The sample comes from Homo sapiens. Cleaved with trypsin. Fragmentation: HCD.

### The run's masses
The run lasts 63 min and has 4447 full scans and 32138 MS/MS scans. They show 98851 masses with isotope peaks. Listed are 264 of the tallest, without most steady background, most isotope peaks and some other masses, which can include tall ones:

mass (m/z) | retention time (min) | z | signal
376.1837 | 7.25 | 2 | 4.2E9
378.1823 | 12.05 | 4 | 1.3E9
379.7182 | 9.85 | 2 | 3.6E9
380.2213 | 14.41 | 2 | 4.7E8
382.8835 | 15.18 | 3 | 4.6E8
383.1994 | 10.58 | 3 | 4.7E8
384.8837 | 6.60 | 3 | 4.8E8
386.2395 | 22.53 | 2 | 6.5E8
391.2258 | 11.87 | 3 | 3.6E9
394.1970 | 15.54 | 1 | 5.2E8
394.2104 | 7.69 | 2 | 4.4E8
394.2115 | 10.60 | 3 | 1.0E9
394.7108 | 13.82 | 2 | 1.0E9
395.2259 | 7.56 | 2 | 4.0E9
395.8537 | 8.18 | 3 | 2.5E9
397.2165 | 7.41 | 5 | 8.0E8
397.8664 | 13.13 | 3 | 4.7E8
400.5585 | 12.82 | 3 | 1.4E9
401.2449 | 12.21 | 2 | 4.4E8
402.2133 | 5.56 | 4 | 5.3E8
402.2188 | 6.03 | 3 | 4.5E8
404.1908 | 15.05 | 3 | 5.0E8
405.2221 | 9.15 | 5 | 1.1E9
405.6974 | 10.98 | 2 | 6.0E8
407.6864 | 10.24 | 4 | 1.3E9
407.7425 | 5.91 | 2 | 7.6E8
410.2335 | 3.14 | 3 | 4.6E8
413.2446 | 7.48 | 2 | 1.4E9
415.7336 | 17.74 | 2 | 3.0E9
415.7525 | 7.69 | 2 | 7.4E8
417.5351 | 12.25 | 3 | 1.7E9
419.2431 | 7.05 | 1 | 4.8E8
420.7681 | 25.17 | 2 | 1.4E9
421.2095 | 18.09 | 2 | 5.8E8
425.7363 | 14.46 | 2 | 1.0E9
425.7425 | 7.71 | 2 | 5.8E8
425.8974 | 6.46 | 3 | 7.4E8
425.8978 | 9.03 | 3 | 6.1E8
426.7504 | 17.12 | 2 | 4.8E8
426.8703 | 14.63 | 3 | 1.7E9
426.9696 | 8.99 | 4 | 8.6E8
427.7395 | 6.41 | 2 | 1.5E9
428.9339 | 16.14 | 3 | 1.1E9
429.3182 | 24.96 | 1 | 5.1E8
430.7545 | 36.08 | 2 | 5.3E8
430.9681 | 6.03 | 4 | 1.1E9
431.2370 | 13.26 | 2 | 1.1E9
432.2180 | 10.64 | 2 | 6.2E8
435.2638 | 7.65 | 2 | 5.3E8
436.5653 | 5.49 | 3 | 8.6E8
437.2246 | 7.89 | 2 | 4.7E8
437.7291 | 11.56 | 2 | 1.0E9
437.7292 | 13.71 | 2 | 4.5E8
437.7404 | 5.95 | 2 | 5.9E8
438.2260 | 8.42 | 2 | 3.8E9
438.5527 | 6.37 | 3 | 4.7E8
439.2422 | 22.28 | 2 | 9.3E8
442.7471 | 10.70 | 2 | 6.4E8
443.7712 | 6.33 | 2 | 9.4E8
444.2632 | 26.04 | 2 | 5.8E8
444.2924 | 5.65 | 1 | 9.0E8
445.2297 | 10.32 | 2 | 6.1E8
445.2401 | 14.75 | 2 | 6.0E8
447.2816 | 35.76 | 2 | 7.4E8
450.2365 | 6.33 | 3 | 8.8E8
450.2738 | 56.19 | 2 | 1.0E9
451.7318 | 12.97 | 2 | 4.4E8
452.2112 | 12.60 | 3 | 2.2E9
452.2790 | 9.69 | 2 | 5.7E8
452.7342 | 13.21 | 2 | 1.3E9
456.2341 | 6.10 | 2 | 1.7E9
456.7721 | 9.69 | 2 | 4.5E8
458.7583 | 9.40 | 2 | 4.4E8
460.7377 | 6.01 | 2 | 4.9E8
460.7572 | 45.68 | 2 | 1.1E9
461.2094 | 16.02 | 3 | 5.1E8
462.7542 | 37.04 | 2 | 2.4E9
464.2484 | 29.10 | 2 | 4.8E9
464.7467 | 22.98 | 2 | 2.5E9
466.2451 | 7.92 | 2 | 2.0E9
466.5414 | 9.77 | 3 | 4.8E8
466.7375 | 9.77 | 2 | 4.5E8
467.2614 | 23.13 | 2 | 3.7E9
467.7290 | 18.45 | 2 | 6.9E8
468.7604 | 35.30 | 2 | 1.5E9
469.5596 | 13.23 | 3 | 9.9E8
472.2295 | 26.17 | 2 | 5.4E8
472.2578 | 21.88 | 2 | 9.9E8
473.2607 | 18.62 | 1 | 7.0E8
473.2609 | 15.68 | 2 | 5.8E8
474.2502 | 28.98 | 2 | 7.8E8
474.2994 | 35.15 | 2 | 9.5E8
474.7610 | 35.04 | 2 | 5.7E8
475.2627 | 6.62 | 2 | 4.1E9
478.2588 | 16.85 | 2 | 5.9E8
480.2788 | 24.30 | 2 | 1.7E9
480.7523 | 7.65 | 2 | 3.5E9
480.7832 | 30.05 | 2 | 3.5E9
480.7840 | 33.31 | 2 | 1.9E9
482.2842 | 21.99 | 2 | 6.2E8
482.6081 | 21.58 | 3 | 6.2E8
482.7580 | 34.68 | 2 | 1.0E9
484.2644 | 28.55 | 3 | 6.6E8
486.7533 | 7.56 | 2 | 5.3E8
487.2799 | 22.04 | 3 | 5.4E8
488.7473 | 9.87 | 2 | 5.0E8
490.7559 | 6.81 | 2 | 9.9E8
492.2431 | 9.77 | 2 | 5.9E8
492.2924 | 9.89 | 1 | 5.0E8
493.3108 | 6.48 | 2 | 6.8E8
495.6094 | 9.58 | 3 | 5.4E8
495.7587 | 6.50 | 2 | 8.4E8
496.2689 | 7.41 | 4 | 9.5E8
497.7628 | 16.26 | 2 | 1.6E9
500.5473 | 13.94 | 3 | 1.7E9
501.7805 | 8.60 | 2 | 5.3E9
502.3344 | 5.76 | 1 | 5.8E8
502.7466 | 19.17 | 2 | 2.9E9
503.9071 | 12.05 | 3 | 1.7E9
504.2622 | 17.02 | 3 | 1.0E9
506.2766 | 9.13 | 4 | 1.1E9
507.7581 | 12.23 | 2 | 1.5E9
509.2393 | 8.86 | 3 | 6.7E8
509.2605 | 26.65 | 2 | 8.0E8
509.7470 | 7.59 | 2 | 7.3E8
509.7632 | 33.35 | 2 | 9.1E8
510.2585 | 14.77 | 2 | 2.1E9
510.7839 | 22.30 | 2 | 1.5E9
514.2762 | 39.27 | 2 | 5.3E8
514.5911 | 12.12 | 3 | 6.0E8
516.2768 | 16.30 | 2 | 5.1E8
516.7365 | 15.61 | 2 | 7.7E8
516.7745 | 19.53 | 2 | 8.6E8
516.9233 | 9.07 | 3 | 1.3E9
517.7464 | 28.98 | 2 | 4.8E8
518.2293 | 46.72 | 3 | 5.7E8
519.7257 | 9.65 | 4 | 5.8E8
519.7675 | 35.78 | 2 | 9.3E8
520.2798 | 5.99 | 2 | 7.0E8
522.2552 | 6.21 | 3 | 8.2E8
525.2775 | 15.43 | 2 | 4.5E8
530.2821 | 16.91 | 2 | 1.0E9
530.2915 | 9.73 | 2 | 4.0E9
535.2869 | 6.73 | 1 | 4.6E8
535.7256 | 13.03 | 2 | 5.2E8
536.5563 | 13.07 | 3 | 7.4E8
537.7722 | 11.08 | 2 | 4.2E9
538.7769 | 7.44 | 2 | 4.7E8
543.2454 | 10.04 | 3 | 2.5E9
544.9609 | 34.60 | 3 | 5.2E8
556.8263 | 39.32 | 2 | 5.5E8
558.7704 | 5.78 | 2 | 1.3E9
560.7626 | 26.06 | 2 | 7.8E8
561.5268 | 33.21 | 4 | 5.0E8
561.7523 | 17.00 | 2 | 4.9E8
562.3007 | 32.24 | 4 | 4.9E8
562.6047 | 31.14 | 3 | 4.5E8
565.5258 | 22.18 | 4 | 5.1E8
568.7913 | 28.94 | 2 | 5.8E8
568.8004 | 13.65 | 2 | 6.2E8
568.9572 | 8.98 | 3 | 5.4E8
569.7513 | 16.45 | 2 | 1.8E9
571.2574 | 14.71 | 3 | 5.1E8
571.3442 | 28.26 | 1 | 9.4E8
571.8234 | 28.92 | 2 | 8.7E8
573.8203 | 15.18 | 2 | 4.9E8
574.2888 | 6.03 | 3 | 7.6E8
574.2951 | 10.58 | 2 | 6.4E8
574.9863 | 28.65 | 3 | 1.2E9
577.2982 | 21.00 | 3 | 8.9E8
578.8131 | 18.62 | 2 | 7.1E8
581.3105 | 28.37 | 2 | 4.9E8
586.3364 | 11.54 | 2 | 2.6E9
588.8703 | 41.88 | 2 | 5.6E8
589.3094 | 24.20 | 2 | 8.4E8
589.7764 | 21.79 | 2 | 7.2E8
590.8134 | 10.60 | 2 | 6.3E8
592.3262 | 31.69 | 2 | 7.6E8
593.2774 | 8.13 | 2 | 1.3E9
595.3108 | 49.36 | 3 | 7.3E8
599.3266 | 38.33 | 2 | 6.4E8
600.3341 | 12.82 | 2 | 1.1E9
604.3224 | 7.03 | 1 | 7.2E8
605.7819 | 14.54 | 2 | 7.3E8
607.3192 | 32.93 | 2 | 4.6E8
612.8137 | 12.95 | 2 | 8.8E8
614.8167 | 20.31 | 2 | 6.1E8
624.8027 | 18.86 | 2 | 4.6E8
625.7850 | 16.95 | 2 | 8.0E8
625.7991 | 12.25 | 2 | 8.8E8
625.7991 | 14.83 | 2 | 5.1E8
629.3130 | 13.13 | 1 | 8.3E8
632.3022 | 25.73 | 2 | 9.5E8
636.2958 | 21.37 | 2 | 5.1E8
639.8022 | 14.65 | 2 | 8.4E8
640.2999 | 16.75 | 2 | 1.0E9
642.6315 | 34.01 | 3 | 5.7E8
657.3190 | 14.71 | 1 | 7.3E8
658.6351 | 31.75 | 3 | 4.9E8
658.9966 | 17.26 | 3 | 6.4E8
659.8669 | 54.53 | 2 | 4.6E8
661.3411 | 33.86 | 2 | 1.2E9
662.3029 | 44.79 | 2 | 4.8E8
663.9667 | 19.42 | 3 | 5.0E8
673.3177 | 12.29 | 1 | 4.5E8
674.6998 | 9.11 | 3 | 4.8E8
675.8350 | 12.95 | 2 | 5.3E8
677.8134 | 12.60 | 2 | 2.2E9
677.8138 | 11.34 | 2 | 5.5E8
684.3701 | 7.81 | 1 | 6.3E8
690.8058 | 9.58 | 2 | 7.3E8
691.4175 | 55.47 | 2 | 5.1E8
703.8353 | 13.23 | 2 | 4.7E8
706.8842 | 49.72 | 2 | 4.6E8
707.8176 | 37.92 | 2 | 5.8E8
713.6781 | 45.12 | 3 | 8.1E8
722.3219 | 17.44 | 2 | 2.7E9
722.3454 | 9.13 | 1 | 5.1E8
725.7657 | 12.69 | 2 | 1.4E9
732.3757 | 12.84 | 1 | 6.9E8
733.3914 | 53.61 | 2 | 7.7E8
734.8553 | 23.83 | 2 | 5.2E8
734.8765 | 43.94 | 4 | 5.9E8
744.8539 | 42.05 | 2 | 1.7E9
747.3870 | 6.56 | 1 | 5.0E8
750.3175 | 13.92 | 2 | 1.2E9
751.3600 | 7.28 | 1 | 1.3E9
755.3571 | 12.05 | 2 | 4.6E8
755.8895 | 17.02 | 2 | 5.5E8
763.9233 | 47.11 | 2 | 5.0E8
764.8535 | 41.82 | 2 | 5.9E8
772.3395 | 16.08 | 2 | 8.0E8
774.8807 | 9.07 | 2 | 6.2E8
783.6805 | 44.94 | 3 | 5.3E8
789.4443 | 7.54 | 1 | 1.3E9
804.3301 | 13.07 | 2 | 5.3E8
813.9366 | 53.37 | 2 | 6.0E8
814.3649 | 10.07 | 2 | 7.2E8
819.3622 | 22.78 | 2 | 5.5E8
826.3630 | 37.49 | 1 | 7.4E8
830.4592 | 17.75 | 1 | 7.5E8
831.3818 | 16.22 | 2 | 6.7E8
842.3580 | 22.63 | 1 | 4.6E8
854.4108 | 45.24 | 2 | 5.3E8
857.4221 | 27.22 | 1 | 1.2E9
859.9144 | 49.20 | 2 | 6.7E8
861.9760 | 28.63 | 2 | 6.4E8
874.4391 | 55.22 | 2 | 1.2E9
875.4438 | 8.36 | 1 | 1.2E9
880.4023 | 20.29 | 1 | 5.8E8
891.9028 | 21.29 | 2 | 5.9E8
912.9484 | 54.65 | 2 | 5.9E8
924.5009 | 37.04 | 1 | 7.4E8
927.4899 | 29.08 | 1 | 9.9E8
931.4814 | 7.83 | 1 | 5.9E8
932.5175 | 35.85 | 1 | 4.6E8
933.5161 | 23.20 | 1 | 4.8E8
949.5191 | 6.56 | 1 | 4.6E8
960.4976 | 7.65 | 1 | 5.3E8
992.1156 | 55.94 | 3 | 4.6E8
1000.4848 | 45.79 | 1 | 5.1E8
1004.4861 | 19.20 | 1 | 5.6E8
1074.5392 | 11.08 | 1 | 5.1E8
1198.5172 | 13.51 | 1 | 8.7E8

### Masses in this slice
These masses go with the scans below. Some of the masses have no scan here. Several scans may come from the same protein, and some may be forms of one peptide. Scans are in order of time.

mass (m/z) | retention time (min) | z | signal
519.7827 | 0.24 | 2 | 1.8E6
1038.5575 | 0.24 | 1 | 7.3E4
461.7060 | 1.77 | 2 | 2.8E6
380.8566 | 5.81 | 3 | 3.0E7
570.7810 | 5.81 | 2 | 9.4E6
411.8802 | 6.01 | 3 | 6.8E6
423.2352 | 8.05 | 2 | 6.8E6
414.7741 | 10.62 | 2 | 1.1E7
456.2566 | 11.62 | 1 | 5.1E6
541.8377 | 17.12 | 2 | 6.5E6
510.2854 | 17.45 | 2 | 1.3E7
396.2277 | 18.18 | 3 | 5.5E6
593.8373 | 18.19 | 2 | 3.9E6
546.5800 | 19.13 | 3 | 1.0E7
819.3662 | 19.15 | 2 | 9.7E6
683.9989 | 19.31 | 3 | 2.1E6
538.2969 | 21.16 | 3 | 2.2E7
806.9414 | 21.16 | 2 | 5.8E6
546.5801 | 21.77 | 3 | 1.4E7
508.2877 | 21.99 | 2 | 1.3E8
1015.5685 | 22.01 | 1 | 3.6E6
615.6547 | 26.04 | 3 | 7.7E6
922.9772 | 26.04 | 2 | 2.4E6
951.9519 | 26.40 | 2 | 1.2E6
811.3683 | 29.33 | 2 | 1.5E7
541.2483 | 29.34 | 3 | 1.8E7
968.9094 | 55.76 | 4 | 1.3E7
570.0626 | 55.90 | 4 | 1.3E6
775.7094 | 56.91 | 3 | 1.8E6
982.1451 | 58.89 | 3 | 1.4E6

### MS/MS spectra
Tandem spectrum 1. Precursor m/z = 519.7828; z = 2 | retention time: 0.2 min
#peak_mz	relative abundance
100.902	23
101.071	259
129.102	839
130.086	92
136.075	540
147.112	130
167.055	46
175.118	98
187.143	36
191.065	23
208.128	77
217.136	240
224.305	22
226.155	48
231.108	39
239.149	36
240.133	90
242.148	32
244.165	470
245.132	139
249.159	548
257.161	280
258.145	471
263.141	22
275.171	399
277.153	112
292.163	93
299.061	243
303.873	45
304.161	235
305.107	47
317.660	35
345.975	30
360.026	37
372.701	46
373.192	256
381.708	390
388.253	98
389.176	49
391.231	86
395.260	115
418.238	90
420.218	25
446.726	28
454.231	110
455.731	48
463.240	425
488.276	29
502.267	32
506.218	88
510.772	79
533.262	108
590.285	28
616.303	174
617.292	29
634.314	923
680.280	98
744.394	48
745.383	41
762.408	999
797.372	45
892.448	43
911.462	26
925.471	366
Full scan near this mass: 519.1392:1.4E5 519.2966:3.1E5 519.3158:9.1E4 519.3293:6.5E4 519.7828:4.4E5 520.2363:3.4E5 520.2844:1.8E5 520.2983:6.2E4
Fragment annotation:
ion	m/z
y1	147.112
y3	418.238
y4	533.262
y5	634.314
y5^2	317.660
y6	762.408
y6^2	381.708
y7	925.471
y7^2	463.240
b2	277.153
b7	892.448
b7^2	446.726
y1-H2O	129.102
y1-NH3	130.086
y5-H2O	616.303
y5-NH3	617.292
y6-H2O	744.394
y6-NH3	745.383
y6-H2O^2	372.701
y6-NH3^2	373.192
y7-H2O^2	454.231
a2	249.159
prec-H2O^2	510.772
internal YK	292.163
imm Y	136.075
Sequence: IYKTDRDK, probability 99%
From: Ubiquitin-conjugating enzyme E2 D3 (UBE2D3, P61077)

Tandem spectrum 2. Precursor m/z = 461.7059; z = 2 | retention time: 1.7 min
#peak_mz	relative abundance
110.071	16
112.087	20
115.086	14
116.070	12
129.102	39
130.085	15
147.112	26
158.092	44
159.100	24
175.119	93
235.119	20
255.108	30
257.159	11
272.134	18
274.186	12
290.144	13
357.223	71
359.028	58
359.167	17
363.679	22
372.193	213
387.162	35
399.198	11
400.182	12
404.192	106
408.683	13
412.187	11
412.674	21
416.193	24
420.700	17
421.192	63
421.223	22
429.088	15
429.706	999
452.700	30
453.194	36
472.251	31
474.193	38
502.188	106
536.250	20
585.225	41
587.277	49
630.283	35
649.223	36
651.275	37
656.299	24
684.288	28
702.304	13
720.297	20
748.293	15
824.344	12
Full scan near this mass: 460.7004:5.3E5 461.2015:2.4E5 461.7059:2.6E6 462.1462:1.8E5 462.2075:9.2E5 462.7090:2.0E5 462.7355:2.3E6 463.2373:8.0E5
Fragment annotation:
ion	m/z
y1	175.119
y2	274.186
y3	421.223
y4	536.250
y5	651.275
y6^2	404.192
b2	272.134
b3	387.162
b4	502.188
b5	649.223
b6	748.293
y1-NH3	158.092
y2-NH3	257.159
y3-CH4SO	357.223
y4-CH4SO	472.251
y5-CH4SO	587.277
y6-CH4SO^2	372.193
b2-NH3	255.108
b5-CH4SO	585.225
a3	359.167
a4	474.193
a6	720.297
prec-CH4SO^2	429.706
prec-H2O^2	452.700
prec-NH3^2	453.194
imm R-NH3	112.087
Sequence: DRDDM[+15.9949]VR, probability 99%
From: Plasma membrane calcium-transporting ATPase 4 (ATP2B4, P23634) (or a close relative)

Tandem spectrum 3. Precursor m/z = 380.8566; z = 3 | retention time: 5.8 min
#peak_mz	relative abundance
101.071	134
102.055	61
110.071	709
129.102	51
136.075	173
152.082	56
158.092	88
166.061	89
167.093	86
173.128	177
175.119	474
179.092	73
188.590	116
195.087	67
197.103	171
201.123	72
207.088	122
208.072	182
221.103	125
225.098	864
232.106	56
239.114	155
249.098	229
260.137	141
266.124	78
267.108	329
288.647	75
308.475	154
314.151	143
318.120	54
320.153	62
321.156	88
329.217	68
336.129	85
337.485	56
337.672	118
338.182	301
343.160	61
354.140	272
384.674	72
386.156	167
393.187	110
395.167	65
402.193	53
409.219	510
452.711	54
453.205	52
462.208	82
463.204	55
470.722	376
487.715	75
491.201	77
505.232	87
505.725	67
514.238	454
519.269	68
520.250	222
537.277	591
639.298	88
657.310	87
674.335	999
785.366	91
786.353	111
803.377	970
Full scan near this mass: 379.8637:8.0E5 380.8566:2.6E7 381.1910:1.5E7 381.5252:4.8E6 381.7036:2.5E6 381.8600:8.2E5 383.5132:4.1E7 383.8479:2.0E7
Fragment annotation:
ion	m/z
y1	175.119
y3	409.219
y4	537.277
y5	674.335
y5^2	337.672
y7^2	470.722
y7^3	314.151
y8^2	514.238
y8^3	343.160
b2	201.123
b3	338.182
b7	803.377
b7^2	402.193
y1-NH3	158.092
y2-NH3	321.156
y4-H2O	519.269
y4-NH3	520.250
y5-NH3	657.310
y7-NH3^2	462.208
y8-H2O^2	505.232
y8-NH3^2	505.725
b7-H2O	785.366
b7-NH3	786.353
b7-H2O^2	393.187
a2	173.128
internal SH-CO	197.103
internal SH-H2O	207.088
internal SH	225.098
internal HE-CO	239.114
internal HE-H2O	249.098
internal HQ	266.124
internal HE	267.108
internal SHE-H2O	336.129
internal SHE	354.140
internal EHQ	395.167
internal SHEH	491.201
imm Q	101.071
imm E	102.055
imm H	110.071
imm Y	136.075
Sequence: LSHEHQAYR, probability 99%
From: Bis(5'-nucleosyl)-tetraphosphatase [asymmetrical] (NUDT2, P50583)

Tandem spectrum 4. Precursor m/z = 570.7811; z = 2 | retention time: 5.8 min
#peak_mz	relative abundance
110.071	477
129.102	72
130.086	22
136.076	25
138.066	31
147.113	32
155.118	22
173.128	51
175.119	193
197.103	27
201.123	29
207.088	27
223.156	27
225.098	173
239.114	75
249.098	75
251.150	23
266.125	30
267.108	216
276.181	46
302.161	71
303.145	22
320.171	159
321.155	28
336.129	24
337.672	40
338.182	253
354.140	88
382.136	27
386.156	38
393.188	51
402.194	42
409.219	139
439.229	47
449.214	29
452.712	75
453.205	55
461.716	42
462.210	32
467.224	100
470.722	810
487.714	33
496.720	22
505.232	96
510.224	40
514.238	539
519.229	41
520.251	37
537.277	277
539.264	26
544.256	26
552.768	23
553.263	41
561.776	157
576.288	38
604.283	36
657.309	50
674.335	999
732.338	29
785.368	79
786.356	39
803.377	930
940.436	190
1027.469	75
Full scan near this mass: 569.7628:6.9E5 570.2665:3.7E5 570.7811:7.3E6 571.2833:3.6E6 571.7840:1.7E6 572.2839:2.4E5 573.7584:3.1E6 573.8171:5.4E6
Same neutral mass as scan 3, in a different charge state and at about the same time. Shared peaks include that scan's b7^2, y1, y3, y4, y5, y5^2, y7^2 and y8^2.
Fragment annotation:
ion	m/z
y1	175.119
y3	409.219
y4	537.277
y5	674.335
y5^2	337.672
y7	940.436
y7^2	470.722
y8	1027.469
y8^2	514.238
b2	201.123
b3	338.182
b4	467.224
b5	604.283
b6	732.338
b7	803.377
b7^2	402.194
y2-NH3	321.155
y4-NH3	520.251
y5-NH3	657.309
y7-H2O^2	461.716
y7-NH3^2	462.210
y8-H2O^2	505.232
b3-H2O	320.171
b4-H2O	449.214
b7-H2O	785.368
b7-NH3	786.356
b7-H2O^2	393.188
a2	173.128
a4	439.229
a5	576.288
prec-H2O^2	561.776
internal SH-CO	197.103
internal SH-H2O	207.088
internal SH	225.098
internal HE-CO	239.114
internal HE-H2O	249.098
internal HQ	266.125
internal HE	267.108
internal SHE-H2O	336.129
internal SHE	354.140
imm H	110.071
imm Y	136.076
Sequence: LSHEHQAYR, probability 99%
From: Bis(5'-nucleosyl)-tetraphosphatase [asymmetrical] (NUDT2, P50583)

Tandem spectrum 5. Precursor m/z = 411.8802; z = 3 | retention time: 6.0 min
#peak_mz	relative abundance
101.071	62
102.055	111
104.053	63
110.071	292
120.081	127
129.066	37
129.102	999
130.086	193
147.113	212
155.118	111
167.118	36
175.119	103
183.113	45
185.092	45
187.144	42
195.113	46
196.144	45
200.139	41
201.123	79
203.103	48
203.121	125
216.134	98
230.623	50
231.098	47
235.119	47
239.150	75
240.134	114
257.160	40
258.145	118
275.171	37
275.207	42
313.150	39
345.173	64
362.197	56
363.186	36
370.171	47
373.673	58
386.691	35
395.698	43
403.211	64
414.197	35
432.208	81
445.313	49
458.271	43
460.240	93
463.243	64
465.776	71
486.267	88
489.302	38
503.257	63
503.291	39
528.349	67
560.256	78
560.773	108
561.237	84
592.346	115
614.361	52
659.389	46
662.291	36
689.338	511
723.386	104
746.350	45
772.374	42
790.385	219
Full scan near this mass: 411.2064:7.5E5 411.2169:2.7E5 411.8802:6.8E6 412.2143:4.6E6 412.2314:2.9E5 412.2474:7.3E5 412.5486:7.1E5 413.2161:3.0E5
Fragment annotation:
ion	m/z
y1	147.113
y3	463.243
y5	689.338
y5^2	345.173
y6	790.385
y6^2	395.698
y8^2	503.257
y9^2	560.773
y1-H2O	129.102
y1-NH3	130.086
y6-H2O	772.374
y6-H2O^2	386.691
a2	201.123
internal DSKT	432.208
imm E	102.055
Sequence: IDSKTPEC[+57.0215]RK, probability 99%
From: Vacuolar protein sorting-associated protein VTA1 homolog (VTA1, Q9NP79)

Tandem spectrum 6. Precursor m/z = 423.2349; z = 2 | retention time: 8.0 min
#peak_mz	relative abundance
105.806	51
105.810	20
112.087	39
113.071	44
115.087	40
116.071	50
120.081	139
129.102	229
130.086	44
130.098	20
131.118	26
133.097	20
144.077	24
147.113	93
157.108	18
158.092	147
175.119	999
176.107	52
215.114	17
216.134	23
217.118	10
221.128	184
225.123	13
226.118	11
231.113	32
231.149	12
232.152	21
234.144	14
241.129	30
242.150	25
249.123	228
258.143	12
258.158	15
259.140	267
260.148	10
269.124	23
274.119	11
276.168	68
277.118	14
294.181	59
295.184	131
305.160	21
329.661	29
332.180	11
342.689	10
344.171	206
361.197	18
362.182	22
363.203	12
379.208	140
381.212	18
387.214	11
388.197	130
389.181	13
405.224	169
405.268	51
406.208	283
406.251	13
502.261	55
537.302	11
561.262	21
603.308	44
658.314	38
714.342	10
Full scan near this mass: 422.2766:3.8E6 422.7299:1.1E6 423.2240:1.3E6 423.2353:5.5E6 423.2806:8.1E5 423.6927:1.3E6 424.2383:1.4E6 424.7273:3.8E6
Fragment annotation: none made
Sequence: unassigned

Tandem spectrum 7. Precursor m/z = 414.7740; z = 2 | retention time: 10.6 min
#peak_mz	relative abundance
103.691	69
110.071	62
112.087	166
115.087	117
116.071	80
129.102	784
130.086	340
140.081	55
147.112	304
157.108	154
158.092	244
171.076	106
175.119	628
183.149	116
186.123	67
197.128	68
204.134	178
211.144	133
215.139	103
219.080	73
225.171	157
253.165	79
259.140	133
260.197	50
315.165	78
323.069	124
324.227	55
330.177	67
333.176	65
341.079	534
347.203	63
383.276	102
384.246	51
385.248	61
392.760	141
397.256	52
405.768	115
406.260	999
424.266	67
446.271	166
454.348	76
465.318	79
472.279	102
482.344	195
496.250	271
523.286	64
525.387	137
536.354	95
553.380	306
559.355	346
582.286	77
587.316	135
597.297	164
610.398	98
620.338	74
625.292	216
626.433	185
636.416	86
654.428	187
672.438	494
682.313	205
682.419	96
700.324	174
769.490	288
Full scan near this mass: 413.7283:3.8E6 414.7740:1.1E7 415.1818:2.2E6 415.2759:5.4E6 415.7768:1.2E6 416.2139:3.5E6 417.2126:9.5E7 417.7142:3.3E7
Fragment annotation:
ion	m/z
y1	175.119
y3	347.203
y4	446.271
y5	559.355
y6	672.438
b3	383.276
b4	482.344
b5	553.380
b6	654.428
y1-H2O	157.108
y1-NH3	158.092
y2-NH3	259.140
y3-NH3	330.177
b2-NH3	253.165
b4-NH3	465.318
b5-NH3	536.354
b6-H2O	636.416
a4	454.348
a5	525.387
a6	626.433
prec-H2O^2	405.768
prec-NH3^2	406.260
imm R-NH3	112.087
Sequence: RLIVATR, probability 99%
From: EPM2A-interacting protein 1 (EPM2AIP1, Q7L775)

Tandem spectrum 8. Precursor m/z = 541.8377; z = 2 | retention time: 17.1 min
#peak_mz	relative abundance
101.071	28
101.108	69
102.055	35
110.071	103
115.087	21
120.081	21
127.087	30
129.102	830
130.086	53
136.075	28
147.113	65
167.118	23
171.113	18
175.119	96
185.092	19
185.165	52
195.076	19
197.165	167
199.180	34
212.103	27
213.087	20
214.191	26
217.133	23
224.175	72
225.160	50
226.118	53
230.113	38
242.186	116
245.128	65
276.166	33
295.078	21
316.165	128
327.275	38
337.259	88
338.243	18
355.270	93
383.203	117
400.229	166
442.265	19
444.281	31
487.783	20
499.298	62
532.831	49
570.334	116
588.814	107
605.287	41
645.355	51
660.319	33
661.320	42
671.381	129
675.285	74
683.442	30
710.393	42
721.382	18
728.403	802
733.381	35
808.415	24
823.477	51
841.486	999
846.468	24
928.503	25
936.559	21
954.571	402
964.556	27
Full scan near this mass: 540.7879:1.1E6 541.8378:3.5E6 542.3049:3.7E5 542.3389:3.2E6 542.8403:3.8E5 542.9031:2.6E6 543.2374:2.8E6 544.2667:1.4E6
Fragment annotation:
ion	m/z
y1	175.119
y3	400.229
y4	499.298
y5	570.334
y6	671.381
y7	728.403
y8	841.486
y9	954.571
b2	242.186
b3	355.270
b7	683.442
y3-NH3	383.203
y7-H2O	710.393
y8-H2O	823.477
y9-H2O	936.559
b2-H2O	224.175
b2-NH3	225.160
b3-H2O	337.259
b3-NH3	338.243
a1	101.108
a2	214.191
a3	327.275
prec-H2O^2	532.831
internal IG	171.113
internal GTA-H2O	212.103
internal PQ	226.118
internal GTA	230.113
imm Q	101.071
Sequence: KLIGTAVPQR, probability 99%
From: Microtubule-associated protein RP/EB family member 3 (MAPRE3, Q9UPY8)

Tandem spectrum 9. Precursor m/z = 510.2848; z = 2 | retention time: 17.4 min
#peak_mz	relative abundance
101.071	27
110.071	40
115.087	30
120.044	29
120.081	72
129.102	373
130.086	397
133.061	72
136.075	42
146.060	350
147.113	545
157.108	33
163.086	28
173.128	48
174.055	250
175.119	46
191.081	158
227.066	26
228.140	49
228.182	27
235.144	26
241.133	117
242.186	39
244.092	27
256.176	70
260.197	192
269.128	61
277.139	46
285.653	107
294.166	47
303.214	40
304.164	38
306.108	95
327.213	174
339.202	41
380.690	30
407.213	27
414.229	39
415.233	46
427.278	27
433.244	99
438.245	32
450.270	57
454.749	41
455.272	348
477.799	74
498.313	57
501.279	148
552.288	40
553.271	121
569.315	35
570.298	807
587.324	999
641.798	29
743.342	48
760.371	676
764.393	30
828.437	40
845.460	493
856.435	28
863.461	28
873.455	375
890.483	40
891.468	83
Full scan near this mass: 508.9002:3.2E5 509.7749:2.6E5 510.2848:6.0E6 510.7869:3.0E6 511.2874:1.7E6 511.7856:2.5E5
Fragment annotation:
ion	m/z
y1	147.113
y2	260.197
y3	450.270
y6	764.393
y7	863.461
b2	256.176
b3	327.213
b4	455.272
b4^2	228.140
b5	570.298
b5^2	285.653
b6	760.371
b6^2	380.690
b7	873.455
y1-H2O	129.102
y1-NH3	130.086
y2-H2O	242.186
y3-NH3	433.244
b4-NH3	438.245
b5-H2O	552.288
b5-NH3	553.271
b5-NH3^2	277.139
b6-NH3	743.342
b7-NH3	856.435
a2	228.182
a4	427.278
a7	845.460
prec-H2O^2	501.279
internal QD	244.092
internal W[+3.9949]L	304.164
internal DW[+3.9949]	306.108
imm Q	101.071
Sequence: RVAQDW[+3.9949]LK, probability 90%
From: MICOS complex subunit MIC60 (IMMT, Q16891)

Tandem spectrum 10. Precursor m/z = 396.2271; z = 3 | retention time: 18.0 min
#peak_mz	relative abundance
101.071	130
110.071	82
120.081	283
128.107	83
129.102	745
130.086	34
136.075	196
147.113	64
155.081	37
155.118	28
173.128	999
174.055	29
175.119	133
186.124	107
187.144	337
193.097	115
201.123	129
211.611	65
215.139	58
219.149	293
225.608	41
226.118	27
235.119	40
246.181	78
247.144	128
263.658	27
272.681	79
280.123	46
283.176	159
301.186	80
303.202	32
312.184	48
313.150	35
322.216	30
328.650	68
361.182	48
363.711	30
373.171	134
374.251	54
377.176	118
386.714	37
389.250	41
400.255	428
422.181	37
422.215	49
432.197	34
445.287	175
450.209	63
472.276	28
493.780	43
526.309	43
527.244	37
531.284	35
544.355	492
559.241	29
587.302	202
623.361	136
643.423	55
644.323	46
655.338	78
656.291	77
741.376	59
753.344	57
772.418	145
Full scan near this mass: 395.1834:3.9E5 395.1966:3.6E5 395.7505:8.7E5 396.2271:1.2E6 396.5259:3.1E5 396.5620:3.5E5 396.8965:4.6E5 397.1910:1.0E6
Fragment annotation:
ion	m/z
y2	246.181
y3	303.202
y4	400.255
y6	644.323
y7	772.418
y7^2	386.714
y9^2	493.780
b2	201.123
a2	173.128
internal PGK	283.176
internal KED	373.171
internal TLKE	472.276
Sequence: TVTLKEDPGKV, probability 99%
From: Glutamine--tRNA ligase (QARS1, P47897)

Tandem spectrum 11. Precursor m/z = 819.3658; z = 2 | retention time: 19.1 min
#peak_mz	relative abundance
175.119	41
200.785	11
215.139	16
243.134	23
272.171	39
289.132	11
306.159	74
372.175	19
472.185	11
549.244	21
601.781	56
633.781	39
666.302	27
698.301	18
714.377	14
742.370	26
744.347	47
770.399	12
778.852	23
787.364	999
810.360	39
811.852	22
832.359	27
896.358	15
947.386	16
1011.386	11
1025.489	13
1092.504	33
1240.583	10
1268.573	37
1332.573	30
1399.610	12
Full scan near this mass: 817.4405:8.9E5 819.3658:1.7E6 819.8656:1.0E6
Fragment annotation:
ion	m/z
y1	175.119
y2	306.159
y4	549.244
y7	896.358
y8	1011.386
y10^2	633.781
y11^2	698.301
b2	243.134
b3	372.175
b6	742.370
b11	1332.573
y2-NH3	289.132
y7-CH4SO	832.359
y8-CH4SO	947.386
y10-CH4SO^2	601.781
y11-CH4SO^2	666.302
b9-CH4SO	1025.489
b11-CH4SO	1268.573
b12-CH4SO	1399.610
a2	215.139
a6	714.377
prec-CH4SO^2	787.364
prec-H2O^2	810.360
Sequence: IEEVRDAM[+15.9949]ENEMR, probability 99%
From: MICOS complex subunit MIC60 (IMMT, Q16891)

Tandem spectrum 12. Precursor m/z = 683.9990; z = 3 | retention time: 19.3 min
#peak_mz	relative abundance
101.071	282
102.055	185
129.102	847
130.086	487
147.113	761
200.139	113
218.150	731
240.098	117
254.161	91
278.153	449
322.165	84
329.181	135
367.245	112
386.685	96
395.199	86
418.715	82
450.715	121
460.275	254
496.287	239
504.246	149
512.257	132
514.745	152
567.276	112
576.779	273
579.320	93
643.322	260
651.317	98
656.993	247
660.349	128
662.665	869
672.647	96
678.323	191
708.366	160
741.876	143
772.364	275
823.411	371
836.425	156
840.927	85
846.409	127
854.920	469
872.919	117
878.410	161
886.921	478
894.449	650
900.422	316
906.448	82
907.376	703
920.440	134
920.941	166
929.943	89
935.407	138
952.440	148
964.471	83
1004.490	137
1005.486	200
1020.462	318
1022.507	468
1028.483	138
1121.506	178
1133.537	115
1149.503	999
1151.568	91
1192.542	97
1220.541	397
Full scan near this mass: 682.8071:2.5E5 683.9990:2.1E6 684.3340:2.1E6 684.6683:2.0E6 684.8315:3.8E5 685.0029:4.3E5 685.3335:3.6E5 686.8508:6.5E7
Fragment annotation:
ion	m/z
y1	147.113
y2	278.153
y4	504.246
y5	660.349
y6	823.411
y7	894.449
y8	1022.507
b2	254.161
b3	367.245
b4	496.287
b5	643.322
b5^2	322.165
b6	772.364
b6^2	386.685
b7	900.422
b7^2	450.715
b8	1028.483
b8^2	514.745
b14^2	886.921
b15^2	952.440
y1-H2O	129.102
y1-NH3	130.086
y8-H2O	1004.490
y8-NH3	1005.486
y9-NH3	1133.537
y9-NH3^2	567.276
b5-CH4SO	579.320
b6-CH4SO	708.366
b7-CH4SO	836.425
b14-NH3^2	878.410
prec-CH4SO^3	662.665
prec-NH3^3	678.323
imm Q	101.071
imm E	102.055
Sequence: RPLEM[+15.9949]EQQQAYRPEMK, probability 99%
From: Heterogeneous nuclear ribonucleoprotein U-like protein 1 (HNRNPUL1, Q9BUJ2)
Probable co-eluting peptide: VDEERYDIEAK [z=2] - y2 218.150, y4 460.275, b7 907.376, b8 1020.462, b9 1149.503, b10 1220.541

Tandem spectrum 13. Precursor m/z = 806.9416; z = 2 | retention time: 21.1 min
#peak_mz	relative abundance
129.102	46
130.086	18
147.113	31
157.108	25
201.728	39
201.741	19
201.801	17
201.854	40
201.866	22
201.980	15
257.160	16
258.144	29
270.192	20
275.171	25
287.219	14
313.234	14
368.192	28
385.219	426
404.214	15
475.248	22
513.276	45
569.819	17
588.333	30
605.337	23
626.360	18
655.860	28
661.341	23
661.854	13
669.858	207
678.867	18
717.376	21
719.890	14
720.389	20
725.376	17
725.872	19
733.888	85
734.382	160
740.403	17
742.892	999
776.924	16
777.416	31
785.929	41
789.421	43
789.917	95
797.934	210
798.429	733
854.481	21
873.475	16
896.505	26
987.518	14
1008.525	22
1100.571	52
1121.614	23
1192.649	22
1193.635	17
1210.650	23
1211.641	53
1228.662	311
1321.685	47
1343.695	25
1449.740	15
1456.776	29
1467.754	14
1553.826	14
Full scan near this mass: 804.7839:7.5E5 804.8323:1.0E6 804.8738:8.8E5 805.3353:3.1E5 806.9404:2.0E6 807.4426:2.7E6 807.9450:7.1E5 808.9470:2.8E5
Fragment annotation:
ion	m/z
y1	147.113
y2	275.171
y3	404.214
y4	475.248
y5	588.333
y6	717.376
y7	873.475
y8	987.518
y10	1228.662
y11	1343.695
y12	1456.776
b2	270.192
b3	385.219
b4	513.276
b5	626.360
b6	740.403
b7	896.505
b9^2	569.819
b10^2	605.337
b11^2	669.858
b12^2	733.888
y1-H2O	129.102
y1-NH3	130.086
y2-H2O	257.160
y2-NH3	258.144
y10-H2O	1210.650
y10-NH3	1211.641
y12-H2O^2	719.890
b3-NH3	368.192
b8-NH3	1008.525
b9-NH3	1121.614
b10-NH3	1192.649
b11-NH3	1321.685
b11-NH3^2	661.341
b12-NH3	1449.740
b12-NH3^2	725.376
prec-H2O^2	797.934
prec-NH3^2	798.429
y12-H2O^2 isotope	720.389
b12-NH3^2 isotope	725.872
Sequence: RIDQLNRELAEQK, probability 99%
From: MICOS complex subunit MIC60 (IMMT, Q16891)

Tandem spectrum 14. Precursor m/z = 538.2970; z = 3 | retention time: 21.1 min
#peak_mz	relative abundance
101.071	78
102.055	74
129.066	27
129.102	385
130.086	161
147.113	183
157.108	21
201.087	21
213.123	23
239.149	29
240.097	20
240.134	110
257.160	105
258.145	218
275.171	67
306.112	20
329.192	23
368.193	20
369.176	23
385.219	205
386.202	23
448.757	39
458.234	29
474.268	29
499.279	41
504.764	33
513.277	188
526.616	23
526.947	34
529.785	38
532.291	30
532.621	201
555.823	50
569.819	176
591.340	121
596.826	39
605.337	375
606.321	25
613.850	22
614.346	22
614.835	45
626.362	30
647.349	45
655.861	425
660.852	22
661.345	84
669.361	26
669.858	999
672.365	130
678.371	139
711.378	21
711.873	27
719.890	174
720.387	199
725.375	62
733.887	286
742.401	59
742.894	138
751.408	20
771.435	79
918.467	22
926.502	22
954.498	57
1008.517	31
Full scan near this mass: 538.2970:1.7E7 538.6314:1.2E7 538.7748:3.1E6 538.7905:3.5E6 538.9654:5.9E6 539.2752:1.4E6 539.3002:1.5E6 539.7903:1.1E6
The same neutral mass as scan 13, at another charge and at about the same time. Shared peaks include that scan's b4, b5, b9^2, b10^2, b11^2, b12^2, y1 and y2.
Fragment annotation:
ion	m/z
y1	147.113
y2	275.171
y10^2	614.835
b3	385.219
b4	513.277
b5	626.362
b7^2	448.757
b9^2	569.819
b10^2	605.337
b11^2	669.858
b12^2	733.887
y1-H2O	129.102
y1-NH3	130.086
y2-H2O	257.160
y2-NH3	258.145
y3-H2O	386.202
y10-NH3^2	606.321
y12-H2O^2	719.890
b3-NH3	368.193
b8-NH3	1008.517
b8-NH3^2	504.764
b10-NH3^2	596.826
b11-H2O^2	660.852
b11-NH3^2	661.345
b12-NH3^2	725.375
prec-H2O^3	532.291
prec-NH3^3	532.621
internal AE	201.087
imm Q	101.071
imm E	102.055
y12-H2O^2 isotope	720.387
Sequence: RIDQLNRELAEQK, probability 99%
From: MICOS complex subunit MIC60 (IMMT, Q16891)

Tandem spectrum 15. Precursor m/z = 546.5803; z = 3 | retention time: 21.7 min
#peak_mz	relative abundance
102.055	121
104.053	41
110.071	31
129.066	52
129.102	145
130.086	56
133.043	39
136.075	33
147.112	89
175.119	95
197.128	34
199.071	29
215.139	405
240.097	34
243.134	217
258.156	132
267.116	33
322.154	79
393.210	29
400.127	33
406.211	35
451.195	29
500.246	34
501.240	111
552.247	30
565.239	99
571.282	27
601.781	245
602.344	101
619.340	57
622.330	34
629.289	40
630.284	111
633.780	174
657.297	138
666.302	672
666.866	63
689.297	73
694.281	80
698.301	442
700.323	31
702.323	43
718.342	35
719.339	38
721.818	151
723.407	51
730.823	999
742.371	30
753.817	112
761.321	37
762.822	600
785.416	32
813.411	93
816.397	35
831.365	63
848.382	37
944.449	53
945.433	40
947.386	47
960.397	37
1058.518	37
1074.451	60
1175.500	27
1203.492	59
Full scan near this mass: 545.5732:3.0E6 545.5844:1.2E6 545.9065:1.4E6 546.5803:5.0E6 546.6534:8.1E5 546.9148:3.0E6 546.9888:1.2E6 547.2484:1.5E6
The same neutral mass as scan 11, at another charge, but 3 min later. A modification may sit on another residue here, which would move the fragments between the two sites. Recurring here: scan 11's b2, b6, y1, y10^2 and y11^2.
Fragment annotation:
ion	m/z
y1	175.119
y2	322.154
y3	451.195
y4	565.239
y5	694.281
y10^2	633.780
y11^2	698.301
y12^2	762.822
b2	243.134
b6	742.371
b7	813.411
b8	944.449
y2-CH4SO	258.156
y4-CH4SO	501.240
y5-CH4SO	630.284
y6-CH4SO	761.321
y8-CH4SO	947.386
y10-CH4SO^2	601.781
y11-CH4SO^2	666.302
y11-H2O^2	689.297
y12-CH4SO^2	730.823
y12-H2O^2	753.817
a2	215.139
a7	785.416
internal EVRD	500.246
imm E	102.055
imm M	104.053
Sequence: IEEVRDAMENEM[+15.9949]R, probability 99%
From: MICOS complex subunit MIC60 (IMMT, Q16891)

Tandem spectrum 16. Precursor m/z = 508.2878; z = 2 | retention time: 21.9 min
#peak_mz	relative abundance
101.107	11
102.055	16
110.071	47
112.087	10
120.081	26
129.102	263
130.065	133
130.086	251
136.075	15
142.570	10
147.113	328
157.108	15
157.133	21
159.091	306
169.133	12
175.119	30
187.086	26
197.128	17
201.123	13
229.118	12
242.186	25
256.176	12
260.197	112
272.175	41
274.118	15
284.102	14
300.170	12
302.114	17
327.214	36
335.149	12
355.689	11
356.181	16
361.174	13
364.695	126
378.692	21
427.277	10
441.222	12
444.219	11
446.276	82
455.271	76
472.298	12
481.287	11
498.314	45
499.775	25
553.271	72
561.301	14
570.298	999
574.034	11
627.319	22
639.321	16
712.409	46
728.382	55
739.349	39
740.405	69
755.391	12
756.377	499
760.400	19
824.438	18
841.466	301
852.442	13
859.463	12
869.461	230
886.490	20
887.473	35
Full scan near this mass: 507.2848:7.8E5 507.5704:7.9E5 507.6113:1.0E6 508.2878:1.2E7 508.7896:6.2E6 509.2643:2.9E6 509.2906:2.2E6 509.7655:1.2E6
Compared with scan 9, this peptide measures about 3.99 Da lighter. The peaks in common include that scan's b2, b3, b4, b5, y1 and y2. Moved by the same mass, divided by the ion's charge: scan 9's b6 to 756.377, b6^2 to 378.692, b7 to 869.461, y3 to 446.276, y6 to 760.400.
Fragment annotation:
ion	m/z
y1	147.113
y2	260.197
y3	446.276
y4	561.301
y6	760.400
y7	859.463
b2	256.176
b3	327.214
b4	455.271
b5	570.298
b6	756.377
b6^2	378.692
b7	869.461
y1-H2O	129.102
y1-NH3	130.086
y2-H2O	242.186
b5-NH3	553.271
b6-NH3	739.349
b7-NH3	852.442
a4	427.277
a6	728.382
a7	841.466
prec-NH3^2	499.775
internal WL-CO	272.175
internal DW-CO	274.118
internal WL	300.170
internal DW	302.114
imm K	101.107
imm R-NH3	112.087
imm W	159.091
Sequence: RVAQDWLK, probability 99%
From: MICOS complex subunit MIC60 (IMMT, Q16891)

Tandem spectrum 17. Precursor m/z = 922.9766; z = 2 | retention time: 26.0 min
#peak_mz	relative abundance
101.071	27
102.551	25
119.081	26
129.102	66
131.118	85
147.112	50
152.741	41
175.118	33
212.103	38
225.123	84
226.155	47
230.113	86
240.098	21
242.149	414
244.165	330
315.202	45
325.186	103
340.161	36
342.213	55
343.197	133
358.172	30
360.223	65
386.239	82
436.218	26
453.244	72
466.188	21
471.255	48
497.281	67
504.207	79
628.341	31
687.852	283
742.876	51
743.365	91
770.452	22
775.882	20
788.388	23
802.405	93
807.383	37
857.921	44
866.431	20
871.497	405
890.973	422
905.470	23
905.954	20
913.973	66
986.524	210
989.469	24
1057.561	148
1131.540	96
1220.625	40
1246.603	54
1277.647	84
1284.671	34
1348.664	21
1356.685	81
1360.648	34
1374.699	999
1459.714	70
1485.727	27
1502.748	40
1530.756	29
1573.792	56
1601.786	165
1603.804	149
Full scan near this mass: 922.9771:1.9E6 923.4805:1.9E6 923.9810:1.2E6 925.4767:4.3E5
Fragment annotation:
ion	m/z
y1	147.112
y2	244.165
y3	315.202
y4	386.239
y7	770.452
y8	871.497
y9	986.524
y10	1057.561
y11	1220.625
y12	1277.647
y13	1374.699
y13^2	687.852
y14	1502.748
y15	1603.804
y15^2	802.405
y16^2	866.431
b2	242.149
b3	343.197
b4	471.255
b7	788.388
b13	1459.714
b14	1530.756
b15	1601.786
y1-H2O	129.102
y2-H2O	226.155
y13-H2O	1356.685
y14-NH3	1485.727
y14-H2O^2	742.876
y14-NH3^2	743.365
y16-NH3^2	857.921
b2-NH3	225.123
b3-H2O	325.186
b4-H2O	453.244
a15	1573.792
prec-H2O^2	913.973
internal QT-H2O	212.103
internal QT	230.113
internal QTQ-H2O	340.161
internal QTQ	358.172
internal PGYAN[+0.9840]	504.207
imm Q	101.071
Sequence: IQTQPGYAN[+0.9840]TLRDAAPK, probability 99%
From: Solute carrier family 25 member 3 (SLC25A3, Q00325)

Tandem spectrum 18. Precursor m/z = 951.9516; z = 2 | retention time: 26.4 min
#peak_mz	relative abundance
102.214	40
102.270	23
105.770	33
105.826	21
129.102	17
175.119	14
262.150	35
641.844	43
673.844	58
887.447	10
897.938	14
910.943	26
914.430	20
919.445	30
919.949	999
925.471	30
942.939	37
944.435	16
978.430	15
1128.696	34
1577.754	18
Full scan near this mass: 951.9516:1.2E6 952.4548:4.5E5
Fragment annotation:
ion	m/z
y1	175.119
y2	262.150
y9	978.430
y12^2	673.844
b8	925.471
y9-CH4SO	914.430
y12-CH4SO^2	641.844
b15-CH4SO	1577.754
prec-CH4SO^2	919.949
prec-H2O^2	942.939
Sequence: [+42.0106]-TNPSDRVLPANSM[+15.9949]AESR, probability 90%
From: Plasma membrane calcium-transporting ATPase 4 (ATP2B4, P23634)

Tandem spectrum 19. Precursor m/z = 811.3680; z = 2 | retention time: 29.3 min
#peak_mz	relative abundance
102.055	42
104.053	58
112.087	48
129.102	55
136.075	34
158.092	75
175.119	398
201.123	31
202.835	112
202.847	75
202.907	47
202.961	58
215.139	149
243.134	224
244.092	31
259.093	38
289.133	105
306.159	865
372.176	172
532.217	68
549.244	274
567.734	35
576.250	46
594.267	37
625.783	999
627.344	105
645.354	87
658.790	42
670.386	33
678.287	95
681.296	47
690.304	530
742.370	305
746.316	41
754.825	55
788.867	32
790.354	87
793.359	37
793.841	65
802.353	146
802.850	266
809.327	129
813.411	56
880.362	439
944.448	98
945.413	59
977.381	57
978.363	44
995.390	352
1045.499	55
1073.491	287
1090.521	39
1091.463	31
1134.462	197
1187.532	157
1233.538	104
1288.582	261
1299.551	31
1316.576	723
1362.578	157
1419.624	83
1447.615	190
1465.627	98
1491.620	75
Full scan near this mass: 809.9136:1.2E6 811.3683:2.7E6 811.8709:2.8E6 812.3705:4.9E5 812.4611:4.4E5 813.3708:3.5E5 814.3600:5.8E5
Against scan 11, the neutral mass is about 16.00 Da lighter. Shared peaks include scan 11's b2, b3, b6, y1, y2 and y4. Shifted by that mass, divided by the ion's charge: scan 11's b11 to 1316.576, y7 to 880.362, y8 to 995.390, y10^2 to 625.783, y11^2 to 690.304.
Fragment annotation:
ion	m/z
y1	175.119
y2	306.159
y4	549.244
y5	678.287
y6	809.327
y7	880.362
y8	995.390
y9^2	576.250
y10^2	625.783
y11^2	690.304
y12^2	754.825
b2	243.134
b3	372.176
b5	627.344
b6	742.370
b7	813.411
b8	944.448
b9	1073.491
b10	1187.532
b10^2	594.267
b11	1316.576
b11^2	658.790
b12	1447.615
y1-NH3	158.092
y2-NH3	289.133
y4-NH3	532.217
y8-H2O	977.381
y8-NH3	978.363
y9-NH3	1134.462
y9-NH3^2	567.734
y10-NH3	1233.538
y11-NH3	1362.578
y11-H2O^2	681.296
y12-NH3	1491.620
y12-NH3^2	746.316
b11-NH3	1299.551
a2	215.139
a9	1045.499
a11	1288.582
a12	1419.624
prec-NH3^2	802.850
internal EN	244.092
internal EE	259.093
imm E	102.055
imm M	104.053
imm R-NH3	112.087
Sequence: IEEVRDAMENEMR, probability 99%
From: MICOS complex subunit MIC60 (IMMT, Q16891)

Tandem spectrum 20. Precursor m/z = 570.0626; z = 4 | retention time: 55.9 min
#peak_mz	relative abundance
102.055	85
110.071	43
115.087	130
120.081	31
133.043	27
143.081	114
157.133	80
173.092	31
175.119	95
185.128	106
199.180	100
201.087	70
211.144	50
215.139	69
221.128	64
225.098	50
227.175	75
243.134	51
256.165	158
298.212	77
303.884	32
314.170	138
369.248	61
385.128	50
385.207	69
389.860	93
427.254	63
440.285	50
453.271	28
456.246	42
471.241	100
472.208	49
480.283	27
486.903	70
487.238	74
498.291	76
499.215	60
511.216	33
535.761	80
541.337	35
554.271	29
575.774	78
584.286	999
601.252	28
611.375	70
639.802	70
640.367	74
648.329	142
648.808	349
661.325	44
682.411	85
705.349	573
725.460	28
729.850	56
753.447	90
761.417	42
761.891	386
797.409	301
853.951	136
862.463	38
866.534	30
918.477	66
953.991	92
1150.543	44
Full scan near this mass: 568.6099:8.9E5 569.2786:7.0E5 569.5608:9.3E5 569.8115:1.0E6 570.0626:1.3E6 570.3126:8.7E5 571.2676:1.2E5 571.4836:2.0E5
Fragment annotation:
ion	m/z
y1	175.119
y3	472.208
y4	601.252
y4^3	201.087
y7^2	471.241
y8^2	535.761
y9^2	584.286
y9^3	389.860
y10^2	648.808
y11^2	705.349
y12^2	761.891
y13^2	797.409
y14^2	853.951
y15^2	918.477
y16^2	953.991
b2	143.081
b3	256.165
b4	369.248
b5	440.285
b7	682.411
b8	753.447
b9	866.534
y9-NH3	1150.543
y9-NH3^2	575.774
y10-H2O^2	639.802
a2	115.087
internal AL-CO	157.133
internal AL	185.128
internal LL-CO	199.180
internal EL-CO	215.139
internal LL	227.175
internal EL	243.134
internal ALL	298.212
internal LAE	314.170
internal AELA	385.207
internal LLAE	427.254
internal LLEP	453.271
imm E	102.055
imm H	110.071
imm C(cam)	133.043
Sequence: AALLAELALLEPEALREHC[+57.0215]R at M+2, probability 99%
From: UDP-N-acetylhexosamine pyrophosphorylase-like protein 1 (UAP1L1, Q3KQV9)

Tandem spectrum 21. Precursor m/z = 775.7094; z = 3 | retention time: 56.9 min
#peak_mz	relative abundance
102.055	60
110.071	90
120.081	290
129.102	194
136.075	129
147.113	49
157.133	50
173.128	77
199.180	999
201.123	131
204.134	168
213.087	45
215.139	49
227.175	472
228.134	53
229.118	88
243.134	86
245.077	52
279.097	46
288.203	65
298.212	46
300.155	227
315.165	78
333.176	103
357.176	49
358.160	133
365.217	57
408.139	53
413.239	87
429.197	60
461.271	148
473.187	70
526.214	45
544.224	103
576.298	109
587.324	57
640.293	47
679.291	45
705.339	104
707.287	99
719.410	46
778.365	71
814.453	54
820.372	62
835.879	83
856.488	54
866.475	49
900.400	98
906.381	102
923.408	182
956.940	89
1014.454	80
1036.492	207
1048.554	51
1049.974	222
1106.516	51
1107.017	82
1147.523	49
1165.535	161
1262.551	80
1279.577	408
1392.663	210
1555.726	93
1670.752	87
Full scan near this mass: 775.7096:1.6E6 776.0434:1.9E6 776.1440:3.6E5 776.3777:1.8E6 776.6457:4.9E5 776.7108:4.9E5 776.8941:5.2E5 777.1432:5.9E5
Fragment annotation:
ion	m/z
y1	147.113
y2	204.134
y3	333.176
y4	461.271
y5	576.298
y6	705.339
y7	923.408
y8	1036.492
y9	1165.535
y10	1279.577
y10^2	640.293
y11	1392.663
y12	1555.726
y12^2	778.365
y13	1670.752
y13^2	835.879
y14^2	900.400
y15^2	956.940
y16^2	1014.454
y17^2	1049.974
y18^2	1106.516
b2	227.175
b3	298.212
b4	413.239
y1-H2O	129.102
y3-H2O	315.165
y7-NH3	906.381
y9-H2O	1147.523
y10-NH3	1262.551
a2	199.180
internal DL-CO	201.123
internal LE-CO	215.139
internal LN	228.134
internal DL	229.118
internal LE	243.134
internal ED	245.077
internal DY	279.097
internal LAD	300.155
internal LNE	357.176
internal DLE	358.160
internal EDY	408.139
internal ADLE	429.197
internal DLED	473.187
imm E	102.055
imm Y	136.075
y18^2 isotope	1107.017
Sequence: ILADLEDYLNELW[+31.9898]EDKEGK, probability 90%
From: Eukaryotic translation initiation factor 3 subunit C-like protein (EIF3CL, B5ME19) (or a close relative)

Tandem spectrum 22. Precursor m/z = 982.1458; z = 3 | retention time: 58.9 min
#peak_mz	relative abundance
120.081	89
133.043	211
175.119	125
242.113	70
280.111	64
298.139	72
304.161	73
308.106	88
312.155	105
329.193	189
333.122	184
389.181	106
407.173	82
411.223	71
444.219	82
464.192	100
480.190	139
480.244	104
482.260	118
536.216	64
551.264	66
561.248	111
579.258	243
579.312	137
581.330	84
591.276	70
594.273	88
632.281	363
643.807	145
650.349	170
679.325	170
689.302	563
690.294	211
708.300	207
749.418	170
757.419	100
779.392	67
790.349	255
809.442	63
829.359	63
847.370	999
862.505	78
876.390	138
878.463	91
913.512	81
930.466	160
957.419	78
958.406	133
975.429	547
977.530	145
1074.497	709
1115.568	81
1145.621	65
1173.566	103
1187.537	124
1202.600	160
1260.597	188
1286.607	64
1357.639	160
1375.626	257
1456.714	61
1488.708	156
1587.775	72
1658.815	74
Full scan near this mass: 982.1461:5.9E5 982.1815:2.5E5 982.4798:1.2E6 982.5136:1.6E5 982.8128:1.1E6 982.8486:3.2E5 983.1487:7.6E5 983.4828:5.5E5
Fragment annotation:
ion	m/z
y1	175.119
y2	304.161
y3	464.192
y5	632.281
y6	689.302
y7	790.349
y8	847.370
y9	975.429
y10	1074.497
y11	1173.566
y12	1260.597
y13	1375.626
y14	1488.708
y15	1587.775
y16	1658.815
b3	333.122
b4	480.190
b5	579.258
b6	708.300
b8	876.390
b11	1187.537
b12	1286.607
b13	1357.639
b14	1456.714
y8-H2O	829.359
y9-H2O	957.419
y9-NH3	958.406
b5-H2O	561.248
b6-H2O	690.294
a5	551.264
internal C[+57.0215]F-CO	280.111
internal EPA	298.139
internal C[+57.0215]F	308.106
internal PDV	312.155
internal C[+57.0215]FV	407.173
internal PDVV	411.223
internal PAPDV	480.244
internal PDVVA	482.260
internal C[+57.0215]FVE	536.216
internal PAPDVV	579.312
internal PDVVAV	581.330
imm F	120.081
imm C(cam)	133.043
Sequence: TAC[+57.0215]FVEPAPDVVAVLDSVVQGTGPAC[+57.0215]ER, probability 99%
From: Plexin-D1 (PLXND1, Q9Y4D7)

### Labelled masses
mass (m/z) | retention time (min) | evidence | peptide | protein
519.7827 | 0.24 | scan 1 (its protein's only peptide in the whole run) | IYKTDRDK | UBE2D3 (rests on one peptide)
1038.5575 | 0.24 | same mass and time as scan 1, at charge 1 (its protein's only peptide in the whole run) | IYKTDRDK | UBE2D3 (rests on one peptide)
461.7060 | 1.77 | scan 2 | DRDDM[+15.9949]VR | ATP2B4 (or a close relative)
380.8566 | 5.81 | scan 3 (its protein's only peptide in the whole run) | LSHEHQAYR | NUDT2 (rests on one peptide)
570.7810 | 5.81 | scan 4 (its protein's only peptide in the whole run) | LSHEHQAYR | NUDT2 (rests on one peptide)
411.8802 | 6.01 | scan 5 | IDSKTPEC[+57.0215]RK | VTA1
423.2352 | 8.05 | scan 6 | not assigned | -
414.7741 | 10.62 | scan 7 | RLIVATR | EPM2AIP1
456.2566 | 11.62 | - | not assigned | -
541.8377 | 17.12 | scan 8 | KLIGTAVPQR | MAPRE3
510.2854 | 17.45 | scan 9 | RVAQDW[+3.9949]LK | IMMT
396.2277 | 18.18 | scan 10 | TVTLKEDPGKV | QARS1
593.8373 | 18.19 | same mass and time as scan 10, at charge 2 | TVTLKEDPGKV | QARS1
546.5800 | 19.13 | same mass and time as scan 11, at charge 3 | IEEVRDAM[+15.9949]ENEMR | IMMT
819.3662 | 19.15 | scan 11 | IEEVRDAM[+15.9949]ENEMR | IMMT
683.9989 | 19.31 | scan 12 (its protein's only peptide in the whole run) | RPLEM[+15.9949]EQQQAYRPEMK | HNRNPUL1 (rests on one peptide)
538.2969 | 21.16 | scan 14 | RIDQLNRELAEQK | IMMT
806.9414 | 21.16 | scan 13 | RIDQLNRELAEQK | IMMT
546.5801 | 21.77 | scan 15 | IEEVRDAMENEM[+15.9949]R | IMMT
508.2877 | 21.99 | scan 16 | RVAQDWLK | IMMT
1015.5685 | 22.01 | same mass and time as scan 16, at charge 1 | RVAQDWLK | IMMT
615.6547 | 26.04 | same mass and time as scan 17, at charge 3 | IQTQPGYAN[+0.9840]TLRDAAPK | SLC25A3
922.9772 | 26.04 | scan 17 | IQTQPGYAN[+0.9840]TLRDAAPK | SLC25A3
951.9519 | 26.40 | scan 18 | [+42.0106]-TNPSDRVLPANSM[+15.9949]AESR | ATP2B4
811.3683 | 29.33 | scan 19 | IEEVRDAMENEMR | IMMT
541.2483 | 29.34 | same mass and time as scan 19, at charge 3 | IEEVRDAMENEMR | IMMT
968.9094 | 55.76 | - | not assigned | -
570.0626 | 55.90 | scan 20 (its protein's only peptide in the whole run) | AALLAELALLEPEALREHC[+57.0215]R at M+2 | UAP1L1 (rests on one peptide)
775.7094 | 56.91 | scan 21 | ILADLEDYLNELW[+31.9898]EDKEGK | EIF3CL (or a close relative)
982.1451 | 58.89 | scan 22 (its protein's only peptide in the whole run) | TAC[+57.0215]FVEPAPDVVAVLDSVVQGTGPAC[+57.0215]ER | PLXND1 (rests on one peptide)

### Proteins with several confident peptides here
- Scans 2 and 18: 2 peptides of Plasma membrane calcium-transporting ATPase 4 (ATP2B4, P23634). These scans cover residues 2-18 and 618-624 of its 1241 residues. 1 of the peptides could also come from a close relative.
- Scans 9, 11, 13, 14, 15, 16 and 19: 3 peptides of MICOS complex subunit MIC60 (IMMT, Q16891). These scans cover residues 411-423, 468-480 and 719-726 of its 758 residues.